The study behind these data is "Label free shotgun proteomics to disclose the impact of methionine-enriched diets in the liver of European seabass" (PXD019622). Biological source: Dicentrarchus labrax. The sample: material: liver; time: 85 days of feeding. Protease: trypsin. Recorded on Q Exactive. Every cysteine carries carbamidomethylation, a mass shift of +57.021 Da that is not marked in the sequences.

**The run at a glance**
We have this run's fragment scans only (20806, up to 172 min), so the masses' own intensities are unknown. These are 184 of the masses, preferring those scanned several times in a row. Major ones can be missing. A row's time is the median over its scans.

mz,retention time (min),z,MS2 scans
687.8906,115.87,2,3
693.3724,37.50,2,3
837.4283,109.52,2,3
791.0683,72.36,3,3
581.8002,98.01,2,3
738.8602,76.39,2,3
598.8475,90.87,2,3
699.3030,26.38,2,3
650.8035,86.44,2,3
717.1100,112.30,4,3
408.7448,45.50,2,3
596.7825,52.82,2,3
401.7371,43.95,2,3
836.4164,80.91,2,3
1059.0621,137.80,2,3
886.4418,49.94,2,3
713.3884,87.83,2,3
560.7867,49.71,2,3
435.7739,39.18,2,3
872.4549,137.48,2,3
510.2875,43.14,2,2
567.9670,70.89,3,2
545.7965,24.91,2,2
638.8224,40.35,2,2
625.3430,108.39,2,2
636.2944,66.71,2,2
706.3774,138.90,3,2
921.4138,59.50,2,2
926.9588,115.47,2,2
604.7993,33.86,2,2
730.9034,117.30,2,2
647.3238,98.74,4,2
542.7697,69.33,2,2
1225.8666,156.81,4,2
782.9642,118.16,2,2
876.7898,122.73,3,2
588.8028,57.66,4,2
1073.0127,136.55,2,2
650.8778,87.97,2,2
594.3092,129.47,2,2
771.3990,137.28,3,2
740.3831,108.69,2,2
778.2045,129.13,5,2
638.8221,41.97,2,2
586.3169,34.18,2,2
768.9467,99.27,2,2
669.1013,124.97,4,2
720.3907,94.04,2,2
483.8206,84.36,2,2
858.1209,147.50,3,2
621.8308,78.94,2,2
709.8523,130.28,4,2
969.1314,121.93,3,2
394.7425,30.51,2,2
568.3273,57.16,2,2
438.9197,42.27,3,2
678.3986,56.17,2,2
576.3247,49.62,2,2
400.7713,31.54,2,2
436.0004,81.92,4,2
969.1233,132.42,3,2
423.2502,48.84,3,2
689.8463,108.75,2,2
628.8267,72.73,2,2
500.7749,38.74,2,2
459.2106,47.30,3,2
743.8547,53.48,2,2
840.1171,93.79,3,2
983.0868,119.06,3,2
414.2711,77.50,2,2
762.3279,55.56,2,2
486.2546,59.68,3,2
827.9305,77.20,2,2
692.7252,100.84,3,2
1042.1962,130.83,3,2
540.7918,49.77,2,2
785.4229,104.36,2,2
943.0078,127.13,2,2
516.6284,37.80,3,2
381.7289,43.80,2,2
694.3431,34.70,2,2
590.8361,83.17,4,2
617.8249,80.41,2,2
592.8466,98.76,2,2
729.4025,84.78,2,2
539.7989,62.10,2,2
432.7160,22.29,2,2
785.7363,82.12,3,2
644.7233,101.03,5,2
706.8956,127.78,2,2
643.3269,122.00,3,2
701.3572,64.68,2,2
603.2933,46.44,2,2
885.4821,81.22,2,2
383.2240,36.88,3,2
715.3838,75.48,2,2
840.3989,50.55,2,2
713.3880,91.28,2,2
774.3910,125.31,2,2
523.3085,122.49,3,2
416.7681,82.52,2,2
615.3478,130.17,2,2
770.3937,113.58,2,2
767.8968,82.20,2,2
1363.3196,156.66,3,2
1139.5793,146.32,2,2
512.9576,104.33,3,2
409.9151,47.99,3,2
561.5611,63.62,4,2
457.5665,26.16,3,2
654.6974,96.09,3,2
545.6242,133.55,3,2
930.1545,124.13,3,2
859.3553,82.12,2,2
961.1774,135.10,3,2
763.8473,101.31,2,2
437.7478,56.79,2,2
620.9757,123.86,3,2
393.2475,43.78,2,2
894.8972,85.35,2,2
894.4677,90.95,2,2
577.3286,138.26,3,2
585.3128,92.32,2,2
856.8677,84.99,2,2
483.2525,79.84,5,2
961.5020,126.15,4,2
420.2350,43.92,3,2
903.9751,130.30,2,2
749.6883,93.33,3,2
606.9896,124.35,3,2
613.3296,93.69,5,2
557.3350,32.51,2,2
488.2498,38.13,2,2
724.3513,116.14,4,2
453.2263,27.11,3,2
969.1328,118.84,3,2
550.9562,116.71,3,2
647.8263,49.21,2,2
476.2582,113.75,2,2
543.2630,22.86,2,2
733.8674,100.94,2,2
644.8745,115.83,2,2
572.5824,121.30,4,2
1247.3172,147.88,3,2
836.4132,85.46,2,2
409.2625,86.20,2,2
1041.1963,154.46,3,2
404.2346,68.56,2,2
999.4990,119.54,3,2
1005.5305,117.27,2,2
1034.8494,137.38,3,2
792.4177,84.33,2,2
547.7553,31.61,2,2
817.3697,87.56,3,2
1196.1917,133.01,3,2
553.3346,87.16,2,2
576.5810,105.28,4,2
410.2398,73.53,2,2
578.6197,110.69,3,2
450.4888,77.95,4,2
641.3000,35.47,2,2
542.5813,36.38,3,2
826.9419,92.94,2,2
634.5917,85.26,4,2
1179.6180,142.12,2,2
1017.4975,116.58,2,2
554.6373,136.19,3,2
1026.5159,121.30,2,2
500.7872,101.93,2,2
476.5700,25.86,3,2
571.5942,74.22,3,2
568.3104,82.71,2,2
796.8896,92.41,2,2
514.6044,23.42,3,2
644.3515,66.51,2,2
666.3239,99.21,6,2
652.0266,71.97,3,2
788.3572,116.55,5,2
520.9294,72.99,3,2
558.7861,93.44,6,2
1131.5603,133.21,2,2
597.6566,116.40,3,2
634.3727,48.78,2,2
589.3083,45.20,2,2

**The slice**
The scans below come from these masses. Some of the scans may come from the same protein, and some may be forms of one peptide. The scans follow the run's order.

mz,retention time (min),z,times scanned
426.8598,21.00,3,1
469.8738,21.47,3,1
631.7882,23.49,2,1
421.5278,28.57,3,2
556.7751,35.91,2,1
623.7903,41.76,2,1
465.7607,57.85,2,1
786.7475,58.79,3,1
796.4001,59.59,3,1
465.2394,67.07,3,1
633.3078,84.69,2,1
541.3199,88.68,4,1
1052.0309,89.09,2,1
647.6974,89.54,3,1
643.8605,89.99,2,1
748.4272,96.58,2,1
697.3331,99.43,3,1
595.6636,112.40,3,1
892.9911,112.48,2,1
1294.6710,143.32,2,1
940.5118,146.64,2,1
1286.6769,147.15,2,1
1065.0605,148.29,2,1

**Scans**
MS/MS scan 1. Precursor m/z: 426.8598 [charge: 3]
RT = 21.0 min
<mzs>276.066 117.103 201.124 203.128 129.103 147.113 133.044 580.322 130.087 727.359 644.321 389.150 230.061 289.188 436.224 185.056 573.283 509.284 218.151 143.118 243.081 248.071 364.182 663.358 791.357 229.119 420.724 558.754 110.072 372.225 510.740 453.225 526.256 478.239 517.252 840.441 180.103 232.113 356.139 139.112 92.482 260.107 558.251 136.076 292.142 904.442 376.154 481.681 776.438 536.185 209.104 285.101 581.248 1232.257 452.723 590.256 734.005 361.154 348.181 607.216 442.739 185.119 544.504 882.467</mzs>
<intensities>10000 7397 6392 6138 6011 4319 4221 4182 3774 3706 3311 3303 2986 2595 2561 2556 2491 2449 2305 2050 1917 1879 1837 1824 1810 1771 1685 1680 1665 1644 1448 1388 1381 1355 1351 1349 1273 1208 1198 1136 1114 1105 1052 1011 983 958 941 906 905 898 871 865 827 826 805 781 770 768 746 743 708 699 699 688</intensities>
Sequence: VCDLM[Oxidation]AHM[Oxidation]AAK
ID confidence: 99%
Fragment annotation: H immonium (110.072), y1-18 (129.103), y1-17 (130.087), C(cam) immonium (133.044), y1 (147.113), y2-17 (201.124), y2 (218.151), a2 (232.113), b2 (260.107), y3 (289.188), internal M[Oxidation]AH (356.139), y4-64 (372.225), internal DLM[Oxidation] (376.154), internal CDL (389.150), y8-64^2 (420.724), y4 (436.224), y8^2 (452.723), y5-64 (509.284), internal CDLM[Oxidation] (536.185), y10-64^2 (558.251), y5 (573.283), y6-64 (580.322), y10-18^2 (581.248), y10^2 (590.256), y6 (644.321), y7-64 (727.359), y7 (791.357), y8-64 (840.441), y8 (904.442)

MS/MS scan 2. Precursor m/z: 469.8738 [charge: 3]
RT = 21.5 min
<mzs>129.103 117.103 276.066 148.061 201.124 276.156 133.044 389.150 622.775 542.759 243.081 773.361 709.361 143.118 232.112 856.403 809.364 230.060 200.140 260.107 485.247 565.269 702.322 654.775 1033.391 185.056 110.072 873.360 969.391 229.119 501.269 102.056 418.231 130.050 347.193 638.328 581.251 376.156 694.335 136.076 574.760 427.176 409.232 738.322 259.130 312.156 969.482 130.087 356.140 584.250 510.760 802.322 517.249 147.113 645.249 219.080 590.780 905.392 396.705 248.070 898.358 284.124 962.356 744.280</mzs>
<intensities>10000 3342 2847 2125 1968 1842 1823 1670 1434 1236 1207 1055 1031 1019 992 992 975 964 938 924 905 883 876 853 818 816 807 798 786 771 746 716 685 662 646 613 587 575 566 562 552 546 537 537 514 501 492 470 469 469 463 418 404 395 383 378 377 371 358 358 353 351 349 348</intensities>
Relative to scan 1, this peptide measures about 129.04 Da heavier. The peaks in common include scan 1's b2. Moved by the same mass: scan 1's y1 to 276.156 (y2 here), y2 to 347.193 (y3 here), y3 to 418.231 (y4 here), y4 to 565.269 (y5 here), y5 to 702.322 (y6 here).
Sequence: VCDLM[Oxidation]AHM[Oxidation]AAKE
ID confidence: 99%
Fragment annotation: E immonium (102.056), H immonium (110.072), y1-18 (130.050), C(cam) immonium (133.044), y1 (148.061), a2 (232.112), y2-17 (259.130), b2 (260.107), y2 (276.156), y3 (347.193), internal M[Oxidation]AH (356.140), internal DLM[Oxidation] (376.156), internal CDL (389.150), y4 (418.231), internal AHM[Oxidation]A (427.176), y9-64^2 (485.247), y5-64 (501.269), y9^2 (517.249), y10-64^2 (542.759), y5 (565.269), y10^2 (574.760), y11-64^2 (622.775), y6-64 (638.328), y11^2 (654.775), y6 (702.322), y7-64 (709.361), y7 (773.361), y8-64 (856.403), y9-64 (969.482)

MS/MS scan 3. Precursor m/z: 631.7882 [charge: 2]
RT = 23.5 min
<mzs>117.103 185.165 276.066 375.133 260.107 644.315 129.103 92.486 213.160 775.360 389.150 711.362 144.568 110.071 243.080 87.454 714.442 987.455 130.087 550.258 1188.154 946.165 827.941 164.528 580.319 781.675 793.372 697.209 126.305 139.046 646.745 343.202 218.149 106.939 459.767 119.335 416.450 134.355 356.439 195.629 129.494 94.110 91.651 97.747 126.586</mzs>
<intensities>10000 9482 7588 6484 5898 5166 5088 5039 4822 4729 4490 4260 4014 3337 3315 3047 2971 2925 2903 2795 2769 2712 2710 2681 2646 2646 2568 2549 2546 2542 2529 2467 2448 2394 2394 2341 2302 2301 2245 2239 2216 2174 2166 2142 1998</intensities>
Relative to scan 1, the neutral mass is about 16.00 Da lighter. The peaks in common include scan 1's b2, y2 and y6. Moved by the same mass: that scan's y7 to 775.360.
Sequence: VCDLMAHM[Oxidation]AAK
ID confidence: 90%
Competing matches: VCDLMAHMASK, 5%
Another sequence also explains some of the peaks.
Fragment annotation for the leading candidate: H immonium (110.071), y1-18 (129.103), y1-17 (130.087), y2 (218.149), b2 (260.107), b3 (375.133), y6-64 (580.319), y6 (644.315), y7-64 (711.362), y7 (775.360)

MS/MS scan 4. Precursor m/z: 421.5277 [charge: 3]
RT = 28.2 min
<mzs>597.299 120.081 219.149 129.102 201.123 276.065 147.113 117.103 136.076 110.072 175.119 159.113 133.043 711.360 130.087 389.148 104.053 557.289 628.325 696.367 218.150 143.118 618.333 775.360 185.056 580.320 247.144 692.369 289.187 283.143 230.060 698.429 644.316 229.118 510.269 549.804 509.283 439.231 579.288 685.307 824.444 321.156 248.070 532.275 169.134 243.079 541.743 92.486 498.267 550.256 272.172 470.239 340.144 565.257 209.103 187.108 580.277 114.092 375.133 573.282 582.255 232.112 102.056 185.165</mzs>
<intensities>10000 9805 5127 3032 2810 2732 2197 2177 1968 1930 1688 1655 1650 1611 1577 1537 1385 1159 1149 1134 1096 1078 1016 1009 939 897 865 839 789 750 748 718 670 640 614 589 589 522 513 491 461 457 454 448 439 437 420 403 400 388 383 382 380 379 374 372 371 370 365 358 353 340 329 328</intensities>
Same neutral mass as scan 3, at another charge, but 5 min later. A modification may sit on another residue here, which would move the fragments between the two sites. Shared peaks include that scan's b3, y2 and y7.
Sequence: VCDLM[Oxidation]AHMAAK
ID confidence: 75%
Competing matches: VCDLMAHM[Oxidation]AAK, 20%
These differ only in where the modification sits.
Fragment annotation for the leading candidate: M immonium (104.053), H immonium (110.072), y1-18 (129.102), y1-17 (130.087), C(cam) immonium (133.043), y1 (147.113), y2-17 (201.123), y2 (218.150), a2 (232.112), y3 (289.187), b3 (375.133), y10-64^2 (550.256), y5 (557.289), y10^2 (582.255), y6 (628.325), y7-64 (711.360), y7 (775.360), y8-64 (824.444)

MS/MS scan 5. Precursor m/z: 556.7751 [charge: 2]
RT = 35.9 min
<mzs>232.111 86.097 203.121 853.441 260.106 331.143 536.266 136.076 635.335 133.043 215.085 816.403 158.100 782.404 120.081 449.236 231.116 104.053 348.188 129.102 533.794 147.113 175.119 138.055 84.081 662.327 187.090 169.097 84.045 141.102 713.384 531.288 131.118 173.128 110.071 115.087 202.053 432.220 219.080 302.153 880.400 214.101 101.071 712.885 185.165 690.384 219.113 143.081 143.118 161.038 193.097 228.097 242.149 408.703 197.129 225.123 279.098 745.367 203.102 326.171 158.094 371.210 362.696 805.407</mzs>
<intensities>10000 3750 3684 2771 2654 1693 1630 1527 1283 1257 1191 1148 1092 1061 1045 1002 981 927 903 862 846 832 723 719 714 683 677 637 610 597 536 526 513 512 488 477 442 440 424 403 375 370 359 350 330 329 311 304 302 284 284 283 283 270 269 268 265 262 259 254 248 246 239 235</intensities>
Sequence: none found
Several fragments fit a peptide of similar m/z: MVAM[Oxidation]MVQER, charge 2, m/z 555.76; its peaks: y1 (175.119), b2 (231.116), b3 (302.153), y3 (432.220), y4 (531.288), y5 (662.327), y7 (880.400)

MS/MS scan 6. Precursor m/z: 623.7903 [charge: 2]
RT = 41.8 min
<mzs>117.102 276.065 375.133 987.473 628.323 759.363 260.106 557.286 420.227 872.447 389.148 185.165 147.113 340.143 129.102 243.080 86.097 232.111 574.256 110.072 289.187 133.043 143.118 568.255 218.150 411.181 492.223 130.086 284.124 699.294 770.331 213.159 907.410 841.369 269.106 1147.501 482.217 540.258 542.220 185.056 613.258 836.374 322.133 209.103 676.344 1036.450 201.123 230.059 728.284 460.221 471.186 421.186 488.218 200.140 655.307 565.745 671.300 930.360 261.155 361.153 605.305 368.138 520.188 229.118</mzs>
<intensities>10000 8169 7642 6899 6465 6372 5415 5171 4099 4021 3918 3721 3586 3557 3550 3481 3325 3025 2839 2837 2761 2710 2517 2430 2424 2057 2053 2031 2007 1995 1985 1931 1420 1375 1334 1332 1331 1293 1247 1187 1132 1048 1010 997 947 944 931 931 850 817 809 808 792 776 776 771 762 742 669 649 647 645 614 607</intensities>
Relative to scan 3, the neutral mass is about 16.00 Da lighter. Shared peaks include that scan's b2, b3 and y2. Shifted by that mass: that scan's y6 to 628.323, y7 to 759.363.
Sequence: VCDLMAHMAAK
ID confidence: 99%
Fragment annotation: L/I immonium (86.097), H immonium (110.072), y1-18 (129.102), y1-17 (130.086), C(cam) immonium (133.043), y1 (147.113), y2-18 (200.140), y2-17 (201.123), internal AH (209.103), y2 (218.150), internal DL (229.118), a2 (232.111), b2 (260.106), internal HM (269.106), internal CD (276.065), y3 (289.187), internal MAH (340.143), b3 (375.133), internal CDL (389.148), internal AHMA (411.181), y4 (420.227), a4 (460.221), internal MAHM (471.186), b4 (488.218), internal CDLM (520.188), y5-17 (540.258), y5 (557.286), y10-17^2 (565.745), y10^2 (574.256), y6 (628.323), y7 (759.363), y8 (872.447), y9 (987.473), y10 (1147.501)

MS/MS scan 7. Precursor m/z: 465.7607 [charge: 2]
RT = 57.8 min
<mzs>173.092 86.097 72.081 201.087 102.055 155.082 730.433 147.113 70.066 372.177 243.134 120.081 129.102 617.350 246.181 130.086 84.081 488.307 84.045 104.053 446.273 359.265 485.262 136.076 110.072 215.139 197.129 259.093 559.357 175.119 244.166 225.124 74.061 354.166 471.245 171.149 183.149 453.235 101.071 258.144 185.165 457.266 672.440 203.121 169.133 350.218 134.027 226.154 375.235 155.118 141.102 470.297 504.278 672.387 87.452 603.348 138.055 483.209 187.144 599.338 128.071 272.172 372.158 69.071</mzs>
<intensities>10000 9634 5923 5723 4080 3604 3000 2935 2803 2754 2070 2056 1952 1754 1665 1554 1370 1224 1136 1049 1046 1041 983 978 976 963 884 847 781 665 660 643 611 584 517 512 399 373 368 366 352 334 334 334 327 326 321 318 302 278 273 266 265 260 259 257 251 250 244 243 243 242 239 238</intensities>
Sequence: AELEELVK
ID confidence: 99%
Fragment annotation: V immonium (72.081), E-18 immonium (84.045), K-17 immonium (84.081), L/I immonium (86.097), E immonium (102.055), y1-18 (129.102), y1-17 (130.086), y1 (147.113), a2 (173.092), b2 (201.087), internal EL-28 (215.139), internal EL-18 (225.124), internal EL (243.134), y2 (246.181), internal EE (259.093), internal ELE-18 (354.166), y3 (359.265), internal ELE (372.177), y4-18 (470.297), internal EELV (471.245), internal LEEL (485.262), y4 (488.307), y5-18 (599.338), y5 (617.350), y6 (730.433)

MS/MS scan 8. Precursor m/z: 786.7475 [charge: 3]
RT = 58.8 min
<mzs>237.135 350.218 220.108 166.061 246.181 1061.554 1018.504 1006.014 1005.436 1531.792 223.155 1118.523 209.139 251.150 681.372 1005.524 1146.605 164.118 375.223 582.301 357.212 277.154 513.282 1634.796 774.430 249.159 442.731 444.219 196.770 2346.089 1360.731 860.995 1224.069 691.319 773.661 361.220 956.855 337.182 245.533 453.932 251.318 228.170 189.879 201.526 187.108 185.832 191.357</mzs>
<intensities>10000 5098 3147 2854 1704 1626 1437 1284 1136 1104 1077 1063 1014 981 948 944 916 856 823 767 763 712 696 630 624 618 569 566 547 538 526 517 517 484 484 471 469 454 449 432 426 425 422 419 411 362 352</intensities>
Sequence: VHLYSVQGNTLKDEGQTIEVK
ID confidence: 99%
Fragment annotation: internal SV (187.108), a2 (209.139), internal HL-28 (223.155), y2-18 (228.170), b2 (237.135), y2 (246.181), internal LY-28 (249.159), internal HL (251.150), internal LY (277.154), b3 (350.218), y3-18 (357.212), y3 (375.223), b8^2 (442.731), b4 (513.282), b5-18 (582.301), b6-18 (681.372), y7 (774.430), y9 (1018.504), y19^2 (1061.554), y10 (1146.605), y12 (1360.731), y14 (1531.792)

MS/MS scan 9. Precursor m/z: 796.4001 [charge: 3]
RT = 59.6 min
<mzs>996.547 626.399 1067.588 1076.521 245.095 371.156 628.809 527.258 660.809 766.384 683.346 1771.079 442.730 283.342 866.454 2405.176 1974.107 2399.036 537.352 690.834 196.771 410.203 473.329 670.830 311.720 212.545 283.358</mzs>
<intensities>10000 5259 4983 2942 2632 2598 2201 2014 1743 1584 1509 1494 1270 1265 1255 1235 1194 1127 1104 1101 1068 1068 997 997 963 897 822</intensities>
Sequence: RVVISAPSADAPM[Oxidation]FVM[Oxidation]GVNHEK
ID confidence: 90%
Fragment annotation: internal PM[Oxidation] (245.095), internal PSAD (371.156), y4 (527.258), b5-18 (537.352), b6 (626.399), y11-64^2 (628.809), y11^2 (660.809), y6 (683.346), y7-64 (766.384), b10 (996.547), b11 (1067.588), y9 (1076.521)

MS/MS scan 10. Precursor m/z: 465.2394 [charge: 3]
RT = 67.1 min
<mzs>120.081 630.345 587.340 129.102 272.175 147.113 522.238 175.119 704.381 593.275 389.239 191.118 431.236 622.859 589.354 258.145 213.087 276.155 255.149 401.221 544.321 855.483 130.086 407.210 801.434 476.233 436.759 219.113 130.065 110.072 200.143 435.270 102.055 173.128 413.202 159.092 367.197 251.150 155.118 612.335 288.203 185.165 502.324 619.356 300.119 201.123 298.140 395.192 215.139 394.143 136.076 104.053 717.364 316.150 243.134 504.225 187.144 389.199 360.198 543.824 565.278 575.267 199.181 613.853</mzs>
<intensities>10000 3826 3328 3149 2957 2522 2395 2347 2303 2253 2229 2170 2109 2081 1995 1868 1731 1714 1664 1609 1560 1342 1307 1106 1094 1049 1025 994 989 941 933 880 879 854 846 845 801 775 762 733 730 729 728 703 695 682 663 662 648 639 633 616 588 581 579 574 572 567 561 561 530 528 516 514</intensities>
Sequence: KFMDAPDSLIEK
ID confidence: 99%
Fragment annotation: E immonium (102.055), M immonium (104.053), F immonium (120.081), y1-18 (129.102), y1-17 (130.086), y1 (147.113), y2-18 (258.145), y2 (276.155), internal DSL-18 (298.140), internal PDS (300.119), internal DSL (316.150), b3-18 (389.199), y3 (389.239), internal FMD (394.143), y7^2 (401.221), b3 (407.210), internal PDSL (413.202), y4 (502.324), b4-18 (504.225), b4 (522.238), a5 (565.278), b5-18 (575.267), y5 (589.354), b5 (593.275), y6 (704.381), y7 (801.434)

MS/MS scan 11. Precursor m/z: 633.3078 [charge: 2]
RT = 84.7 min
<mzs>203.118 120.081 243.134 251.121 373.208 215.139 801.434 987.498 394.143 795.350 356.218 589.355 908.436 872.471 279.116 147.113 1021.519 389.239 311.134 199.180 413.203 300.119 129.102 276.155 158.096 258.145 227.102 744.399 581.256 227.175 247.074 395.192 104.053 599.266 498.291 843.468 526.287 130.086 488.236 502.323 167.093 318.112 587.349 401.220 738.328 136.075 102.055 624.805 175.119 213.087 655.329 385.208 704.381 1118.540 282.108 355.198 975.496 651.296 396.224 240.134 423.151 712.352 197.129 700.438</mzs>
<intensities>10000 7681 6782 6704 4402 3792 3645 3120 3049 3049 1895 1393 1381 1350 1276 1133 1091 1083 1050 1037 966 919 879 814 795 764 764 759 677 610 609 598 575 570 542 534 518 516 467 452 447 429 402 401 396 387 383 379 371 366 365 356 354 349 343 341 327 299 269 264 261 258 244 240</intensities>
Against scan 10, the neutral mass is about 128.10 Da lighter. Recurring here: scan 10's y1, y2, y3, y4, y5, y6, y7 and y7^2. Moved by the same mass: that scan's b3 to 279.116 (b2 here), b4 to 394.143 (b3 here).
Sequence: FMDAPDSLIEK
ID confidence: 99%
Fragment annotation: E immonium (102.055), M immonium (104.053), F immonium (120.081), y1-18 (129.102), y1-17 (130.086), y1 (147.113), internal LI-28 (199.180), internal PD (213.087), internal LI (227.175), internal MD (247.074), a2 (251.121), y2-18 (258.145), y2 (276.155), b2 (279.116), internal PDS-18 (282.108), internal PDS (300.119), internal MDA (318.112), y3 (389.239), b3 (394.143), y7^2 (401.220), internal PDSL (413.203), y4 (502.323), internal PDSLI (526.287), y5 (589.355), internal PDSLIE (655.329), y6 (704.381), y7 (801.434), y8 (872.471), y9 (987.498), y10 (1118.540)
Probably co-isolated: IELLGSYDPEK, charge 2, m/z 632.33; its peaks: b2 (243.134), b3 (356.218), y3 (373.208), y4 (488.236), y5 (651.296), y6 (738.328), y7 (795.350), y8 (908.436), y9 (1021.519)

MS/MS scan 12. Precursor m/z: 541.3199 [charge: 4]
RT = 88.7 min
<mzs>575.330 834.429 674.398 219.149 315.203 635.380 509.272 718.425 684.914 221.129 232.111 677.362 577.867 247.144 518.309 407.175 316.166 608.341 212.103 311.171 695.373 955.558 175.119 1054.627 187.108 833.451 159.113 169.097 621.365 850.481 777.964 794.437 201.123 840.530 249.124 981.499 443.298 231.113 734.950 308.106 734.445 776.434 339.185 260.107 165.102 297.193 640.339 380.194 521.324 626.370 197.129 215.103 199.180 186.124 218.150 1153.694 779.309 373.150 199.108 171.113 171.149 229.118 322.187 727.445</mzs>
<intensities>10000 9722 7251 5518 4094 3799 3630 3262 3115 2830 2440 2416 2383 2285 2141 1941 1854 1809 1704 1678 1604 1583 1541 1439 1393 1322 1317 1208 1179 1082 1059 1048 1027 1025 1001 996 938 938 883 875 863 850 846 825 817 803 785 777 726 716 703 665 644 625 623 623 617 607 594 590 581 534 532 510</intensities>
Sequence: VPTPNVSVVDLTVRLEKPAK
ID confidence: 99%
Fragment annotation: b2 (197.129), y2-17 (201.123), y2 (218.150), y3-18 (297.193), internal PNV (311.171), y3 (315.203), y4 (443.298), b5 (509.272), y9^2 (521.324), y10^2 (577.867), b6 (608.341), y11-18^2 (626.370), y11^2 (635.380), b7-18 (677.362), y12^2 (684.914), b7 (695.373), y13^2 (734.445), y13^2 M+1 (734.950), b8-18 (776.434), y14^2 (777.964), b8 (794.437)

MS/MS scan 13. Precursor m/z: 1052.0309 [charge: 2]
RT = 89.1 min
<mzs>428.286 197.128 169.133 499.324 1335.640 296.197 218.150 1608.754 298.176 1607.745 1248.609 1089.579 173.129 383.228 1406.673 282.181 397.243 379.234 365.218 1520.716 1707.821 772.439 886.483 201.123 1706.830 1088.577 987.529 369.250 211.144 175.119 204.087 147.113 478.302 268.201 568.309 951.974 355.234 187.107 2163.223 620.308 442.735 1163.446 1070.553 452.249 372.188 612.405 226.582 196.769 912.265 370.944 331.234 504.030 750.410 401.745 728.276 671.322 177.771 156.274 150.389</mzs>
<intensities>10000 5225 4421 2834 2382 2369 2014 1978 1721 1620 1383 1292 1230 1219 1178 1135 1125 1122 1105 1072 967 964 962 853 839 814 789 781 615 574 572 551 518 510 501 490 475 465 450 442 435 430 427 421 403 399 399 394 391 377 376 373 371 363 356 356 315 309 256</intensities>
Sequence: SLPVVSNASCTTNCLAPLAK
ID confidence: 99%
Fragment annotation: y1 (147.113), internal PV-28 (169.133), a2 (173.129), internal VS (187.107), internal PV (197.128), b2 (201.123), internal LP (211.144), y2 (218.150), internal LAP (282.181), internal PVV (296.197), b3 (298.176), y3 (331.234), a4 (369.250), internal VSNA (372.188), b4-18 (379.234), internal PVVS (383.228), b4 (397.243), y4 (428.286), b5-18 (478.302), y5 (499.324), internal PVVSNA (568.309), y6 (612.405), b8-18 (750.410), y7 (772.439), y8 (886.483), y18^2 (951.974), y9 (987.529), y10 (1088.577), y11 (1248.609), y12 (1335.640), y13 (1406.673), y14 (1520.716), y15 (1607.745), y15 M+1 (1608.754), y16 (1706.830), y16 M+1 (1707.821)

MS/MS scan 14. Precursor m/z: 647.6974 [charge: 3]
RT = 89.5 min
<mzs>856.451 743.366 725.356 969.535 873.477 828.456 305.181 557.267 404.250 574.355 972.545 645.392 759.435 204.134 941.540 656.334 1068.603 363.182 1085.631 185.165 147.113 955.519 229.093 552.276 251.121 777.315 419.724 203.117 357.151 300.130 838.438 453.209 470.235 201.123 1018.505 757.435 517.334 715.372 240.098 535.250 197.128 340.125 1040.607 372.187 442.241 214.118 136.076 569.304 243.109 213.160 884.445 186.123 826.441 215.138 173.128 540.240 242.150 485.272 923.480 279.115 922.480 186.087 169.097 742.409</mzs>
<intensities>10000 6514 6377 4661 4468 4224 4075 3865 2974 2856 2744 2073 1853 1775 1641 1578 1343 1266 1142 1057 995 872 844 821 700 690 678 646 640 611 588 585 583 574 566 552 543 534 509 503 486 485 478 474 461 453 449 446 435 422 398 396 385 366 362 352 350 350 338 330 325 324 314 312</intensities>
Sequence: REVGDVSILVNNAGIVTGK
ID confidence: 99%
Fragment annotation: y1 (147.113), internal SI-28 (173.128), internal LV-28 (185.165), internal NA (186.087), y2-18 (186.123), internal SI (201.123), y2 (204.134), internal LV (213.160), internal VN (214.118), internal NN (229.093), internal AGI (242.150), internal NAG (243.109), internal NNA (300.130), y3 (305.181), internal NNAG (357.151), b7-18^2 (363.182), b7^2 (372.187), y4 (404.250), b8-18^2 (419.724), b4 (442.241), b9^2 (485.272), y5 (517.334), b5-17 (540.240), b5 (557.267), y6 (574.355), y7 (645.392), b6 (656.334), a7 (715.372), b7-18 (725.356), y8-17 (742.409), b7 (743.366), y8 (759.435), a8 (828.456), b8-18 (838.438), b8 (856.451), y9 (873.477), a9 (941.540), y10-17 (955.519), b9 (969.535), y10 (972.545), a10 (1040.607), b10 (1068.603), y11 (1085.631)

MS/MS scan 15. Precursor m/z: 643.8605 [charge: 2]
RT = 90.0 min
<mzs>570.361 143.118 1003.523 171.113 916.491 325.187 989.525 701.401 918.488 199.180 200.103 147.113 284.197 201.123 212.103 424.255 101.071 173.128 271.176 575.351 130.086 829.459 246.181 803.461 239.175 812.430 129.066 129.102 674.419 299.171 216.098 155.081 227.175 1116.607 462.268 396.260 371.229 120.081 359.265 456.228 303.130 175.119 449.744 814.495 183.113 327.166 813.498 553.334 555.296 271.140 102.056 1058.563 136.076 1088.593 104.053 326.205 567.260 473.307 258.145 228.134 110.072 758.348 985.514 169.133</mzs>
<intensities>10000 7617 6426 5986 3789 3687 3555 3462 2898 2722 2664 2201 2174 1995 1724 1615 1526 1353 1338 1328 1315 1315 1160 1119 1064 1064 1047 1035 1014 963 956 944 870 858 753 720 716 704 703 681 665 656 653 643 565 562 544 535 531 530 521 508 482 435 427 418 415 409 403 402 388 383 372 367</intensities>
Sequence: GLLSSQMPNLVK
ID confidence: 99%
Fragment annotation: Q immonium (101.071), M immonium (104.053), y1-18 (129.102), y1-17 (130.086), a2 (143.118), y1 (147.113), b2 (171.113), internal LS-28 (173.128), internal LS-18 (183.113), internal LL-28 (199.180), internal LS (201.123), internal PN (212.103), internal SQ (216.098), internal LL (227.175), internal NL (228.134), y2 (246.181), b3 (284.197), internal SSQ (303.130), internal PNL (325.187), y3 (359.265), b4 (371.229), internal PNLV (424.255), y8-18^2 (449.744), internal MPNL (456.228), y4 (473.307), y5-17 (553.334), y5 (570.361), y6 (701.401), y7-17 (812.430), y7 (829.459), y8 (916.491), y9-18 (985.514), y9 (1003.523), y10 (1116.607)
Probably co-isolated: AGAVADEVLSSIR, charge 2, m/z 644.35; its peaks: b2 (129.066), y1 (175.119), b3 (200.103), b4 (299.171), y4 (462.268), y5 (575.351), y6 (674.419), y7 (803.461), y8 (918.488), y9 (989.525), y10 (1088.593)

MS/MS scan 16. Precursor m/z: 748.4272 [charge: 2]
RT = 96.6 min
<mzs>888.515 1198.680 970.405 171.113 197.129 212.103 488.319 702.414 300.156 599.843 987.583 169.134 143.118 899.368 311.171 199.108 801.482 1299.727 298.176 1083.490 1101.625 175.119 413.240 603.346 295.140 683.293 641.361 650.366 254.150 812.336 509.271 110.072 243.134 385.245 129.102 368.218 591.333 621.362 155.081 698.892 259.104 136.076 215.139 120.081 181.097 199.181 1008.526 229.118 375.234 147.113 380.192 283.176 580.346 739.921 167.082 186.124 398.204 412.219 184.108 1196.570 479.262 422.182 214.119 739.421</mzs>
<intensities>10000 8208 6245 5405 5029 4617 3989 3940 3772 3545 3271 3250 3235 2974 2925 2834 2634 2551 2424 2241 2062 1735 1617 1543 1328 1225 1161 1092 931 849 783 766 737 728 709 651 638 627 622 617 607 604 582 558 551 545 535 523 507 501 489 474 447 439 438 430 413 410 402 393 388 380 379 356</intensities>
Sequence: VPTPNVSVVDLTVR
ID confidence: 99%
Fragment annotation: a2 (169.134), internal PT-28 (171.113), y1 (175.119), internal PT-18 (181.097), internal PN-28 (184.108), internal NV-28 (186.124), b2 (197.129), internal PT (199.108), internal PN (212.103), internal NV (214.119), internal LT (215.139), internal DL (229.118), b3 (298.176), internal PNV (311.171), y3 (375.234), internal VSVV (385.245), internal PNVS (398.204), internal TPNV (412.219), y4 (488.319), b5 (509.271), y11-17^2 (591.333), y11^2 (599.843), y5 (603.346), y12-18^2 (641.361), y12^2 (650.366), y13^2 (698.892), y6 (702.414), precursor-18^2 (739.421), precursor-17^2 (739.921), y7 (801.482), y8 (888.515), y9 (987.583), y10 (1101.625), y11 (1198.680), y12 (1299.727)

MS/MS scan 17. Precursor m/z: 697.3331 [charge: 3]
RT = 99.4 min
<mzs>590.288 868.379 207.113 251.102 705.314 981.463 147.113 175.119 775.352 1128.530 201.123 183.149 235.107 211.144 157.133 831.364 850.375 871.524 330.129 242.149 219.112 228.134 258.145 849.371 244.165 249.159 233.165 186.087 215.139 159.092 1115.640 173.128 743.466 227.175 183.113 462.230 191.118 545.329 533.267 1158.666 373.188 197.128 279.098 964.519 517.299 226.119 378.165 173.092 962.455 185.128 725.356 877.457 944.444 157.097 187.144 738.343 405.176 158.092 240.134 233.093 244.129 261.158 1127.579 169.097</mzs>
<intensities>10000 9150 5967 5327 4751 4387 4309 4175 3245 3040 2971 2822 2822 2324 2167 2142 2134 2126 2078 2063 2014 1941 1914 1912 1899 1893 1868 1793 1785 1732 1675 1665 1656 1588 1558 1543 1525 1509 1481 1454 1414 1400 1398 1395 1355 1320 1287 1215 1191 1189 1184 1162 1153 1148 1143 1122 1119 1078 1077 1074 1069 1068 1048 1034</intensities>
Sequence: FATASADGQIFIYDGATGER
ID confidence: 99%
Fragment annotation: y1-17 (158.092), y1 (175.119), a2 (191.118), b2 (219.112), internal ATA-18 (226.119), internal ATA (244.129), b4-18 (373.188), y4 (462.230), y5 (533.267), y6 (590.288), y7 (705.314), b9-18 (831.364), b9 (849.371), y8-18 (850.375), y8 (868.379), b10-18 (944.444), b10 (962.455), y9 (981.463), y10 (1128.530)

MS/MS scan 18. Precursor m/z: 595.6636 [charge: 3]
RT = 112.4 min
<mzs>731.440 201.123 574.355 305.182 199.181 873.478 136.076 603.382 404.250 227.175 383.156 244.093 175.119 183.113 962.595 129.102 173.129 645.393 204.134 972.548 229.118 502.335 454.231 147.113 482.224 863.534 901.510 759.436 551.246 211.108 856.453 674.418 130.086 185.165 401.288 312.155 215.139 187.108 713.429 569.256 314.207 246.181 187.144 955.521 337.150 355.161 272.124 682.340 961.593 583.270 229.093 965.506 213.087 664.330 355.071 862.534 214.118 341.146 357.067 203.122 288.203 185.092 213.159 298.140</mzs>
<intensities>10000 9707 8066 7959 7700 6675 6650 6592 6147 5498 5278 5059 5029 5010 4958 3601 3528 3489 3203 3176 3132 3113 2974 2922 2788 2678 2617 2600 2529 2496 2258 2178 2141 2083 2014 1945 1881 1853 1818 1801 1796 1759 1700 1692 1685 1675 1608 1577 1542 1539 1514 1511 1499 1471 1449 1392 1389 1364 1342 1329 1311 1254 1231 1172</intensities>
Compared with scan 14, the neutral mass is about 156.10 Da lighter. Shared peaks include scan 14's y2, y3, y4, y6, y7, y8, y9 and y10.
Sequence: EVGDVSILVNNAGIVTGK
ID confidence: 99%
Fragment annotation: y1-18 (129.102), y1-17 (130.086), y1 (147.113), y2-17 (187.108), a2 (201.123), y2 (204.134), b2-18 (211.108), b2 (229.118), internal VGD (272.124), y3 (305.182), internal SIL (314.207), b4-18 (383.156), y4 (404.250), b5-18 (482.224), b6-18 (569.256), y6 (574.355), y7 (645.393), b7-18 (682.340), y8 (759.436), y9-17 (856.453), y9 (873.478), y10-17 (955.521), y10 (972.548)

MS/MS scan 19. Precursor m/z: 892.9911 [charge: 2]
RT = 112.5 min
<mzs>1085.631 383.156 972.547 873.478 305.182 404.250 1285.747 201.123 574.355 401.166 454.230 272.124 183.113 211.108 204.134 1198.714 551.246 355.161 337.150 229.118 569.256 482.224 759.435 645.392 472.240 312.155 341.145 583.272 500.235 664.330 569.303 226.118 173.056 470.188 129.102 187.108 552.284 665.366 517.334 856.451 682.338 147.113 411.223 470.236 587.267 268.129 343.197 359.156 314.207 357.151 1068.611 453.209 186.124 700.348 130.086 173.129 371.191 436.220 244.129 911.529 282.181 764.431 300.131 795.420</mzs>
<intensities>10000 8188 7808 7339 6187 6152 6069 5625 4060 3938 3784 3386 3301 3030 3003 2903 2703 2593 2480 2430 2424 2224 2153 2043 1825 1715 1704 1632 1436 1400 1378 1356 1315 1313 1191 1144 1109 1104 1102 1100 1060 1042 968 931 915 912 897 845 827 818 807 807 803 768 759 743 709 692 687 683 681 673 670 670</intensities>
The same neutral mass as scan 18, at another charge and at about the same time. The peaks in common include that scan's y2, y3, y4, y6, y7, y8, y9 and y10.
Sequence: EVGDVSILVNNAGIVTGK
ID confidence: 99%
Fragment annotation: y1-18 (129.102), y1-17 (130.086), y1 (147.113), internal GD (173.056), y2-18 (186.124), y2-17 (187.108), a2 (201.123), y2 (204.134), b2-18 (211.108), b2 (229.118), b3-18 (268.129), internal VGD (272.124), internal NNA (300.131), y3 (305.182), internal SIL (314.207), internal NNAG (357.151), internal GDVS (359.156), internal VGDV (371.191), b4-18 (383.156), b4 (401.166), y4 (404.250), a5 (472.240), b5-18 (482.224), b5 (500.235), y5 (517.334), b6-18 (569.256), y6 (574.355), b6 (587.267), y7 (645.392), b7-18 (682.338), b7 (700.348), y8 (759.435), b8-18 (795.420), y9-17 (856.451), y9 (873.478), y10 (972.547), y11-17 (1068.611), y11 (1085.631), y12 (1198.714), y13 (1285.747)

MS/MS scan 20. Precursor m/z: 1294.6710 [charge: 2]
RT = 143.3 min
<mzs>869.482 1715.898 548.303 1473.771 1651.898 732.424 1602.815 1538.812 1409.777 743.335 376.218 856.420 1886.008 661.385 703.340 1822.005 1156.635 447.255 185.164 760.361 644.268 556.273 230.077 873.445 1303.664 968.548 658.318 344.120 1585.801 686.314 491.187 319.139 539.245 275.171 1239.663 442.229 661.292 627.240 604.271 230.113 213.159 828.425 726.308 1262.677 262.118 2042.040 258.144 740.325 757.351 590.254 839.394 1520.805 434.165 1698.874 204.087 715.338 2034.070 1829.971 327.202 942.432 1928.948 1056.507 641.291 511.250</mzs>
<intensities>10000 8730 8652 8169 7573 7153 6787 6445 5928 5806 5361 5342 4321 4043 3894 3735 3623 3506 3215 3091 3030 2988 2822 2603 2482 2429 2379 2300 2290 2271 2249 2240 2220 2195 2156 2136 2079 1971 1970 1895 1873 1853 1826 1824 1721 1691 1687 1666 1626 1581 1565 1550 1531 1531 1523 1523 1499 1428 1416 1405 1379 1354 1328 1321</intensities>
Sequence: VINDNFGIIEGLM[Oxidation]STVHAITATQK
ID confidence: 99%
Fragment annotation: a2 (185.164), b2 (213.159), internal ND (230.077), internal TQ (230.113), y2-17 (258.144), internal NF (262.118), y2 (275.171), internal NFG (319.139), b3 (327.202), internal NDN (344.120), y3 (376.218), internal DNFG (434.165), b4 (442.229), y4 (447.255), internal NDNF (491.187), b5-17 (539.245), y5 (548.303), b5 (556.273), y6 (661.385), b6-17 (686.314), b6 (703.340), y7 (732.424), b7-17 (743.335), b7 (760.361), b8-17 (856.420), y8 (869.482), b8 (873.445), y9 (968.548), y11 (1156.635), y12-64 (1239.663), precursor-64^2 (1262.677), y12 (1303.664), y14-64 (1409.777), y14 (1473.771), y15-64 (1538.812), y15-17 (1585.801), y15 (1602.815), y16-64 (1651.898), y16-17 (1698.874), y16 (1715.898), y18-64 (1822.005), y18 (1886.008)

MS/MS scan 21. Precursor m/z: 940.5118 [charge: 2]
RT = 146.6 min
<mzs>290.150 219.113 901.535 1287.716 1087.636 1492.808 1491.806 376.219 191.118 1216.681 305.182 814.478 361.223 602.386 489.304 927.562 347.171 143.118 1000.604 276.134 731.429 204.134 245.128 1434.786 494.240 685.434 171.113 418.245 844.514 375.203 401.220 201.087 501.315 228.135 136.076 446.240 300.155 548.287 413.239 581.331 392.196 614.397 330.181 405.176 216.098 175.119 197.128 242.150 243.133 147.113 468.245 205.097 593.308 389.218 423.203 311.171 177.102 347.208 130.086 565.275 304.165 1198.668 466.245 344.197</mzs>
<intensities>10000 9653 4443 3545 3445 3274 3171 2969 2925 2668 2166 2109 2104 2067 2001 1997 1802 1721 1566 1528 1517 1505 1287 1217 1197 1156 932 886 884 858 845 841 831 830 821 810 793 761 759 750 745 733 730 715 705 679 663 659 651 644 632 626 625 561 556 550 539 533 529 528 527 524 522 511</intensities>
Sequence: FAAVGFAESVGLELLATGK
ID confidence: 99%
Fragment annotation: y1-17 (130.086), internal AV-28 (143.118), y1 (147.113), internal AV (171.113), internal GF-28 (177.102), a2 (191.118), internal AE (201.087), y2 (204.134), internal GF (205.097), b2 (219.113), internal AVG (228.135), internal AAV (242.150), internal LE (243.133), internal GFA (276.134), b3 (290.150), internal GLE (300.155), internal VGF (304.165), y3 (305.182), a4 (361.223), internal AVGF (375.203), y4 (376.219), b4 (389.218), internal GFAE (405.176), internal GLEL (413.239), a5 (418.245), b5 (446.240), y5 (489.304), b6 (593.308), y6 (602.386), y7 (731.429), y8 (844.514), y9 (901.535), y10 (1000.604), y11 (1087.636), y12-18 (1198.668), y12 (1216.681), y13 (1287.716), y14 (1434.786), y15 (1491.806), y15 M+1 (1492.808)

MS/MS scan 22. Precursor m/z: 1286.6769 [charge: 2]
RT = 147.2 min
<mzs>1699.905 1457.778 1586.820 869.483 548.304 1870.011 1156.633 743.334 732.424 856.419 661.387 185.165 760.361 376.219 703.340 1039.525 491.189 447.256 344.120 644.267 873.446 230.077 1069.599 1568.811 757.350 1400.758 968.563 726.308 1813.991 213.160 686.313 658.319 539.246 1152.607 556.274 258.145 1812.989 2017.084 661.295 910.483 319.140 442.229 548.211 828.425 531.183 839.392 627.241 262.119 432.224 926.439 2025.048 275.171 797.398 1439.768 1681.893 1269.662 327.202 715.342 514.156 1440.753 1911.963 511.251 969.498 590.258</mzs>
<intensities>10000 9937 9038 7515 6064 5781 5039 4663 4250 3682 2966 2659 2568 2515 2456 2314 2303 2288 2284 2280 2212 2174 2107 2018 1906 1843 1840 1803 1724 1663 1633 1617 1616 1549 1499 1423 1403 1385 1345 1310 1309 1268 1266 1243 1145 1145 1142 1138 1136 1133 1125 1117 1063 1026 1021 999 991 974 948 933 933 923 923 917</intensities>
Against scan 20, the neutral mass is about 15.99 Da lighter. Recurring here: scan 20's y2, y3, y4, y5, y6, y7, y8 and y11. Shifted by that mass: that scan's y14 to 1457.778, y15 to 1586.820, y16 to 1699.905, y18 to 1870.011.
Sequence: VINDNFGIIEGLMSTVHAITATQK
ID confidence: 99%
Fragment annotation: a2 (185.165), b2 (213.160), internal ND (230.077), y2-17 (258.145), internal NF (262.119), y2 (275.171), internal NFG (319.140), b3 (327.202), internal NDN (344.120), y3 (376.219), internal NFGI (432.224), b4 (442.229), y4 (447.256), internal NDNF (491.189), b5-17 (539.246), y5 (548.304), b5 (556.274), y6 (661.387), b6-17 (686.313), b6 (703.340), y7 (732.424), b7-17 (743.334), b7 (760.361), b8-17 (856.419), y8 (869.483), b8 (873.446), b9-17 (969.498), y10 (1069.599), y11 (1156.633), y12-18 (1269.662), y13 (1400.758), y14-18 (1439.768), y14-17 (1440.753), y14 (1457.778), y15-18 (1568.811), y15 (1586.820), y16-18 (1681.893), y16 (1699.905), y17 (1812.989), y17 M+1 (1813.991), y18 (1870.011), b18 (1911.963), y19 (2017.084), b19 (2025.048)

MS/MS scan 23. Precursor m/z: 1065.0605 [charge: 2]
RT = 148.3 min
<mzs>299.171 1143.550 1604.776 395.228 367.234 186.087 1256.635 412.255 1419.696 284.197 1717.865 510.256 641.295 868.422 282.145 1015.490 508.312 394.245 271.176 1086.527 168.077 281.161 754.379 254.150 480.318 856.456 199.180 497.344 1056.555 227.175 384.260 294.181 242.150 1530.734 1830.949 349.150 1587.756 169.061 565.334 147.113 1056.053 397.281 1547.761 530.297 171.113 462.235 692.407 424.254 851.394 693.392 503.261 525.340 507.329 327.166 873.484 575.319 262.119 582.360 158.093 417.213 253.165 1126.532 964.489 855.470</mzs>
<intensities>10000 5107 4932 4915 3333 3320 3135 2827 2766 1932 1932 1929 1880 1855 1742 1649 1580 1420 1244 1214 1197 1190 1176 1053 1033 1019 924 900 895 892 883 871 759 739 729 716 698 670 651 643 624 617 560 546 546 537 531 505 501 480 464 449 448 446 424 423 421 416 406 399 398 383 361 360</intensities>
Sequence: QGILLGQYLGAFNLMDTFK
ID confidence: 99%
Fragment annotation: y1 (147.113), a2 (158.093), b2-18 (168.077), b2-17 (169.061), internal GI (171.113), b2 (186.087), internal IL-28 (199.180), internal IL (227.175), internal LGA (242.150), internal FN (262.119), a3 (271.176), b3-18 (281.161), b3-17 (282.145), internal GIL (284.197), y2 (294.181), b3 (299.171), internal GQY (349.150), a4 (384.260), b4-18 (394.245), y3 (395.228), internal GILL (397.281), b4 (412.255), internal LGQY (462.235), a5 (497.344), b5-18 (507.329), b5-17 (508.312), y4 (510.256), b5 (525.340), b6-17 (565.334), b6 (582.360), y5 (641.295), b7-18 (692.407), b7-17 (693.392), y6 (754.379), y7-17 (851.394), b8-18 (855.470), b8-17 (856.456), y7 (868.422), b8 (873.484), y8 (1015.490), precursor-18^2 (1056.053), precursor-17^2 (1056.555), y9 (1086.527), y10-17 (1126.532), y10 (1143.550), y11 (1256.635), y12 (1419.696), y13-17 (1530.734), y13 (1547.761), y14-17 (1587.756), y14 (1604.776), y15 (1717.865), y16 (1830.949)

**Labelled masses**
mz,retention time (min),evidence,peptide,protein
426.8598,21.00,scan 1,VCDLM[Oxidation]AHM[Oxidation]AAK,Glyceraldehyde-3-phosphate dehydrogenase (A0A8C4DCF7)
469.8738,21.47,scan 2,VCDLM[Oxidation]AHM[Oxidation]AAKE,Glyceraldehyde-3-phosphate dehydrogenase (A0A8C4DCF7)
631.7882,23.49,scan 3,VCDLMAHM[Oxidation]AAK,Glyceraldehyde-3-phosphate dehydrogenase (A0A8C4DCF7)
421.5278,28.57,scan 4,VCDLM[Oxidation]AHMAAK (site uncertain),Glyceraldehyde-3-phosphate dehydrogenase (A0A8C4DCF7)
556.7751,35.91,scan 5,unassigned,-
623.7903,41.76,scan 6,VCDLMAHMAAK,Glyceraldehyde-3-phosphate dehydrogenase (A0A8C4DCF7)
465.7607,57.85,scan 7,AELEELVK,sirt2
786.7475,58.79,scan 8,VHLYSVQGNTLKDEGQTIEVK,WDR1
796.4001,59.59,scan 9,RVVISAPSADAPM[Oxidation]FVM[Oxidation]GVNHEK,Glyceraldehyde-3-phosphate dehydrogenase (A0A8C4DCF7)
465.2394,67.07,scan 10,KFMDAPDSLIEK,Epidermal retinal dehydrogenase 2 (A0A8P4K722)
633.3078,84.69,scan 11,FMDAPDSLIEK,Epidermal retinal dehydrogenase 2 (A0A8P4K722)
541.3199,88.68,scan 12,VPTPNVSVVDLTVRLEKPAK,Glyceraldehyde-3-phosphate dehydrogenase (A0A8C4DCF7)
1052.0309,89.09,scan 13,SLPVVSNASCTTNCLAPLAK,Glyceraldehyde-3-phosphate dehydrogenase (A0A8C4DCF7)
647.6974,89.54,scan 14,REVGDVSILVNNAGIVTGK,Epidermal retinal dehydrogenase 2 (A0A8P4K722)
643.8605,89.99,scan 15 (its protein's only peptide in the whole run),GLLSSQMPNLVK,s100v2 (rests on one peptide)
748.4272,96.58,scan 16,VPTPNVSVVDLTVR,Glyceraldehyde-3-phosphate dehydrogenase (A0A8C4DCF7)
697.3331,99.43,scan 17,FATASADGQIFIYDGATGER,WDR1
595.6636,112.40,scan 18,EVGDVSILVNNAGIVTGK,Epidermal retinal dehydrogenase 2 (A0A8P4K722)
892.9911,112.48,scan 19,EVGDVSILVNNAGIVTGK,Epidermal retinal dehydrogenase 2 (A0A8P4K722)
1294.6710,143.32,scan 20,VINDNFGIIEGLM[Oxidation]STVHAITATQK,Glyceraldehyde-3-phosphate dehydrogenase (A0A8C4DCF7)
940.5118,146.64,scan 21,FAAVGFAESVGLELLATGK,Epidermal retinal dehydrogenase 2 (A0A8P4K722)
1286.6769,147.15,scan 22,VINDNFGIIEGLMSTVHAITATQK,Glyceraldehyde-3-phosphate dehydrogenase (A0A8C4DCF7)
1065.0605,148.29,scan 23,QGILLGQYLGAFNLMDTFK,Epidermal retinal dehydrogenase 2 (A0A8P4K722)

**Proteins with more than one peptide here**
- Scans 1, 2, 3, 4, 6, 9, 12, 13, 16, 20 and 22: 7 peptides of Glyceraldehyde-3-phosphate dehydrogenase (A0A8C4DCF7). These scans cover residues 147-168, 172-215, 264-283 and 353-364 of its 364 residues.
- Scans 8 and 17: 2 peptides of WD repeat-containing protein 1 (WDR1, E6ZG03). These scans cover residues 204-223 and 475-495 of its 612 residues.
- Scans 10, 11, 14, 18, 19, 21 and 23: 6 peptides of Epidermal retinal dehydrogenase 2 (LOC127370060, A0A8P4K722). These scans cover residues 110-140, 191-209 and 281-299 of its 306 residues.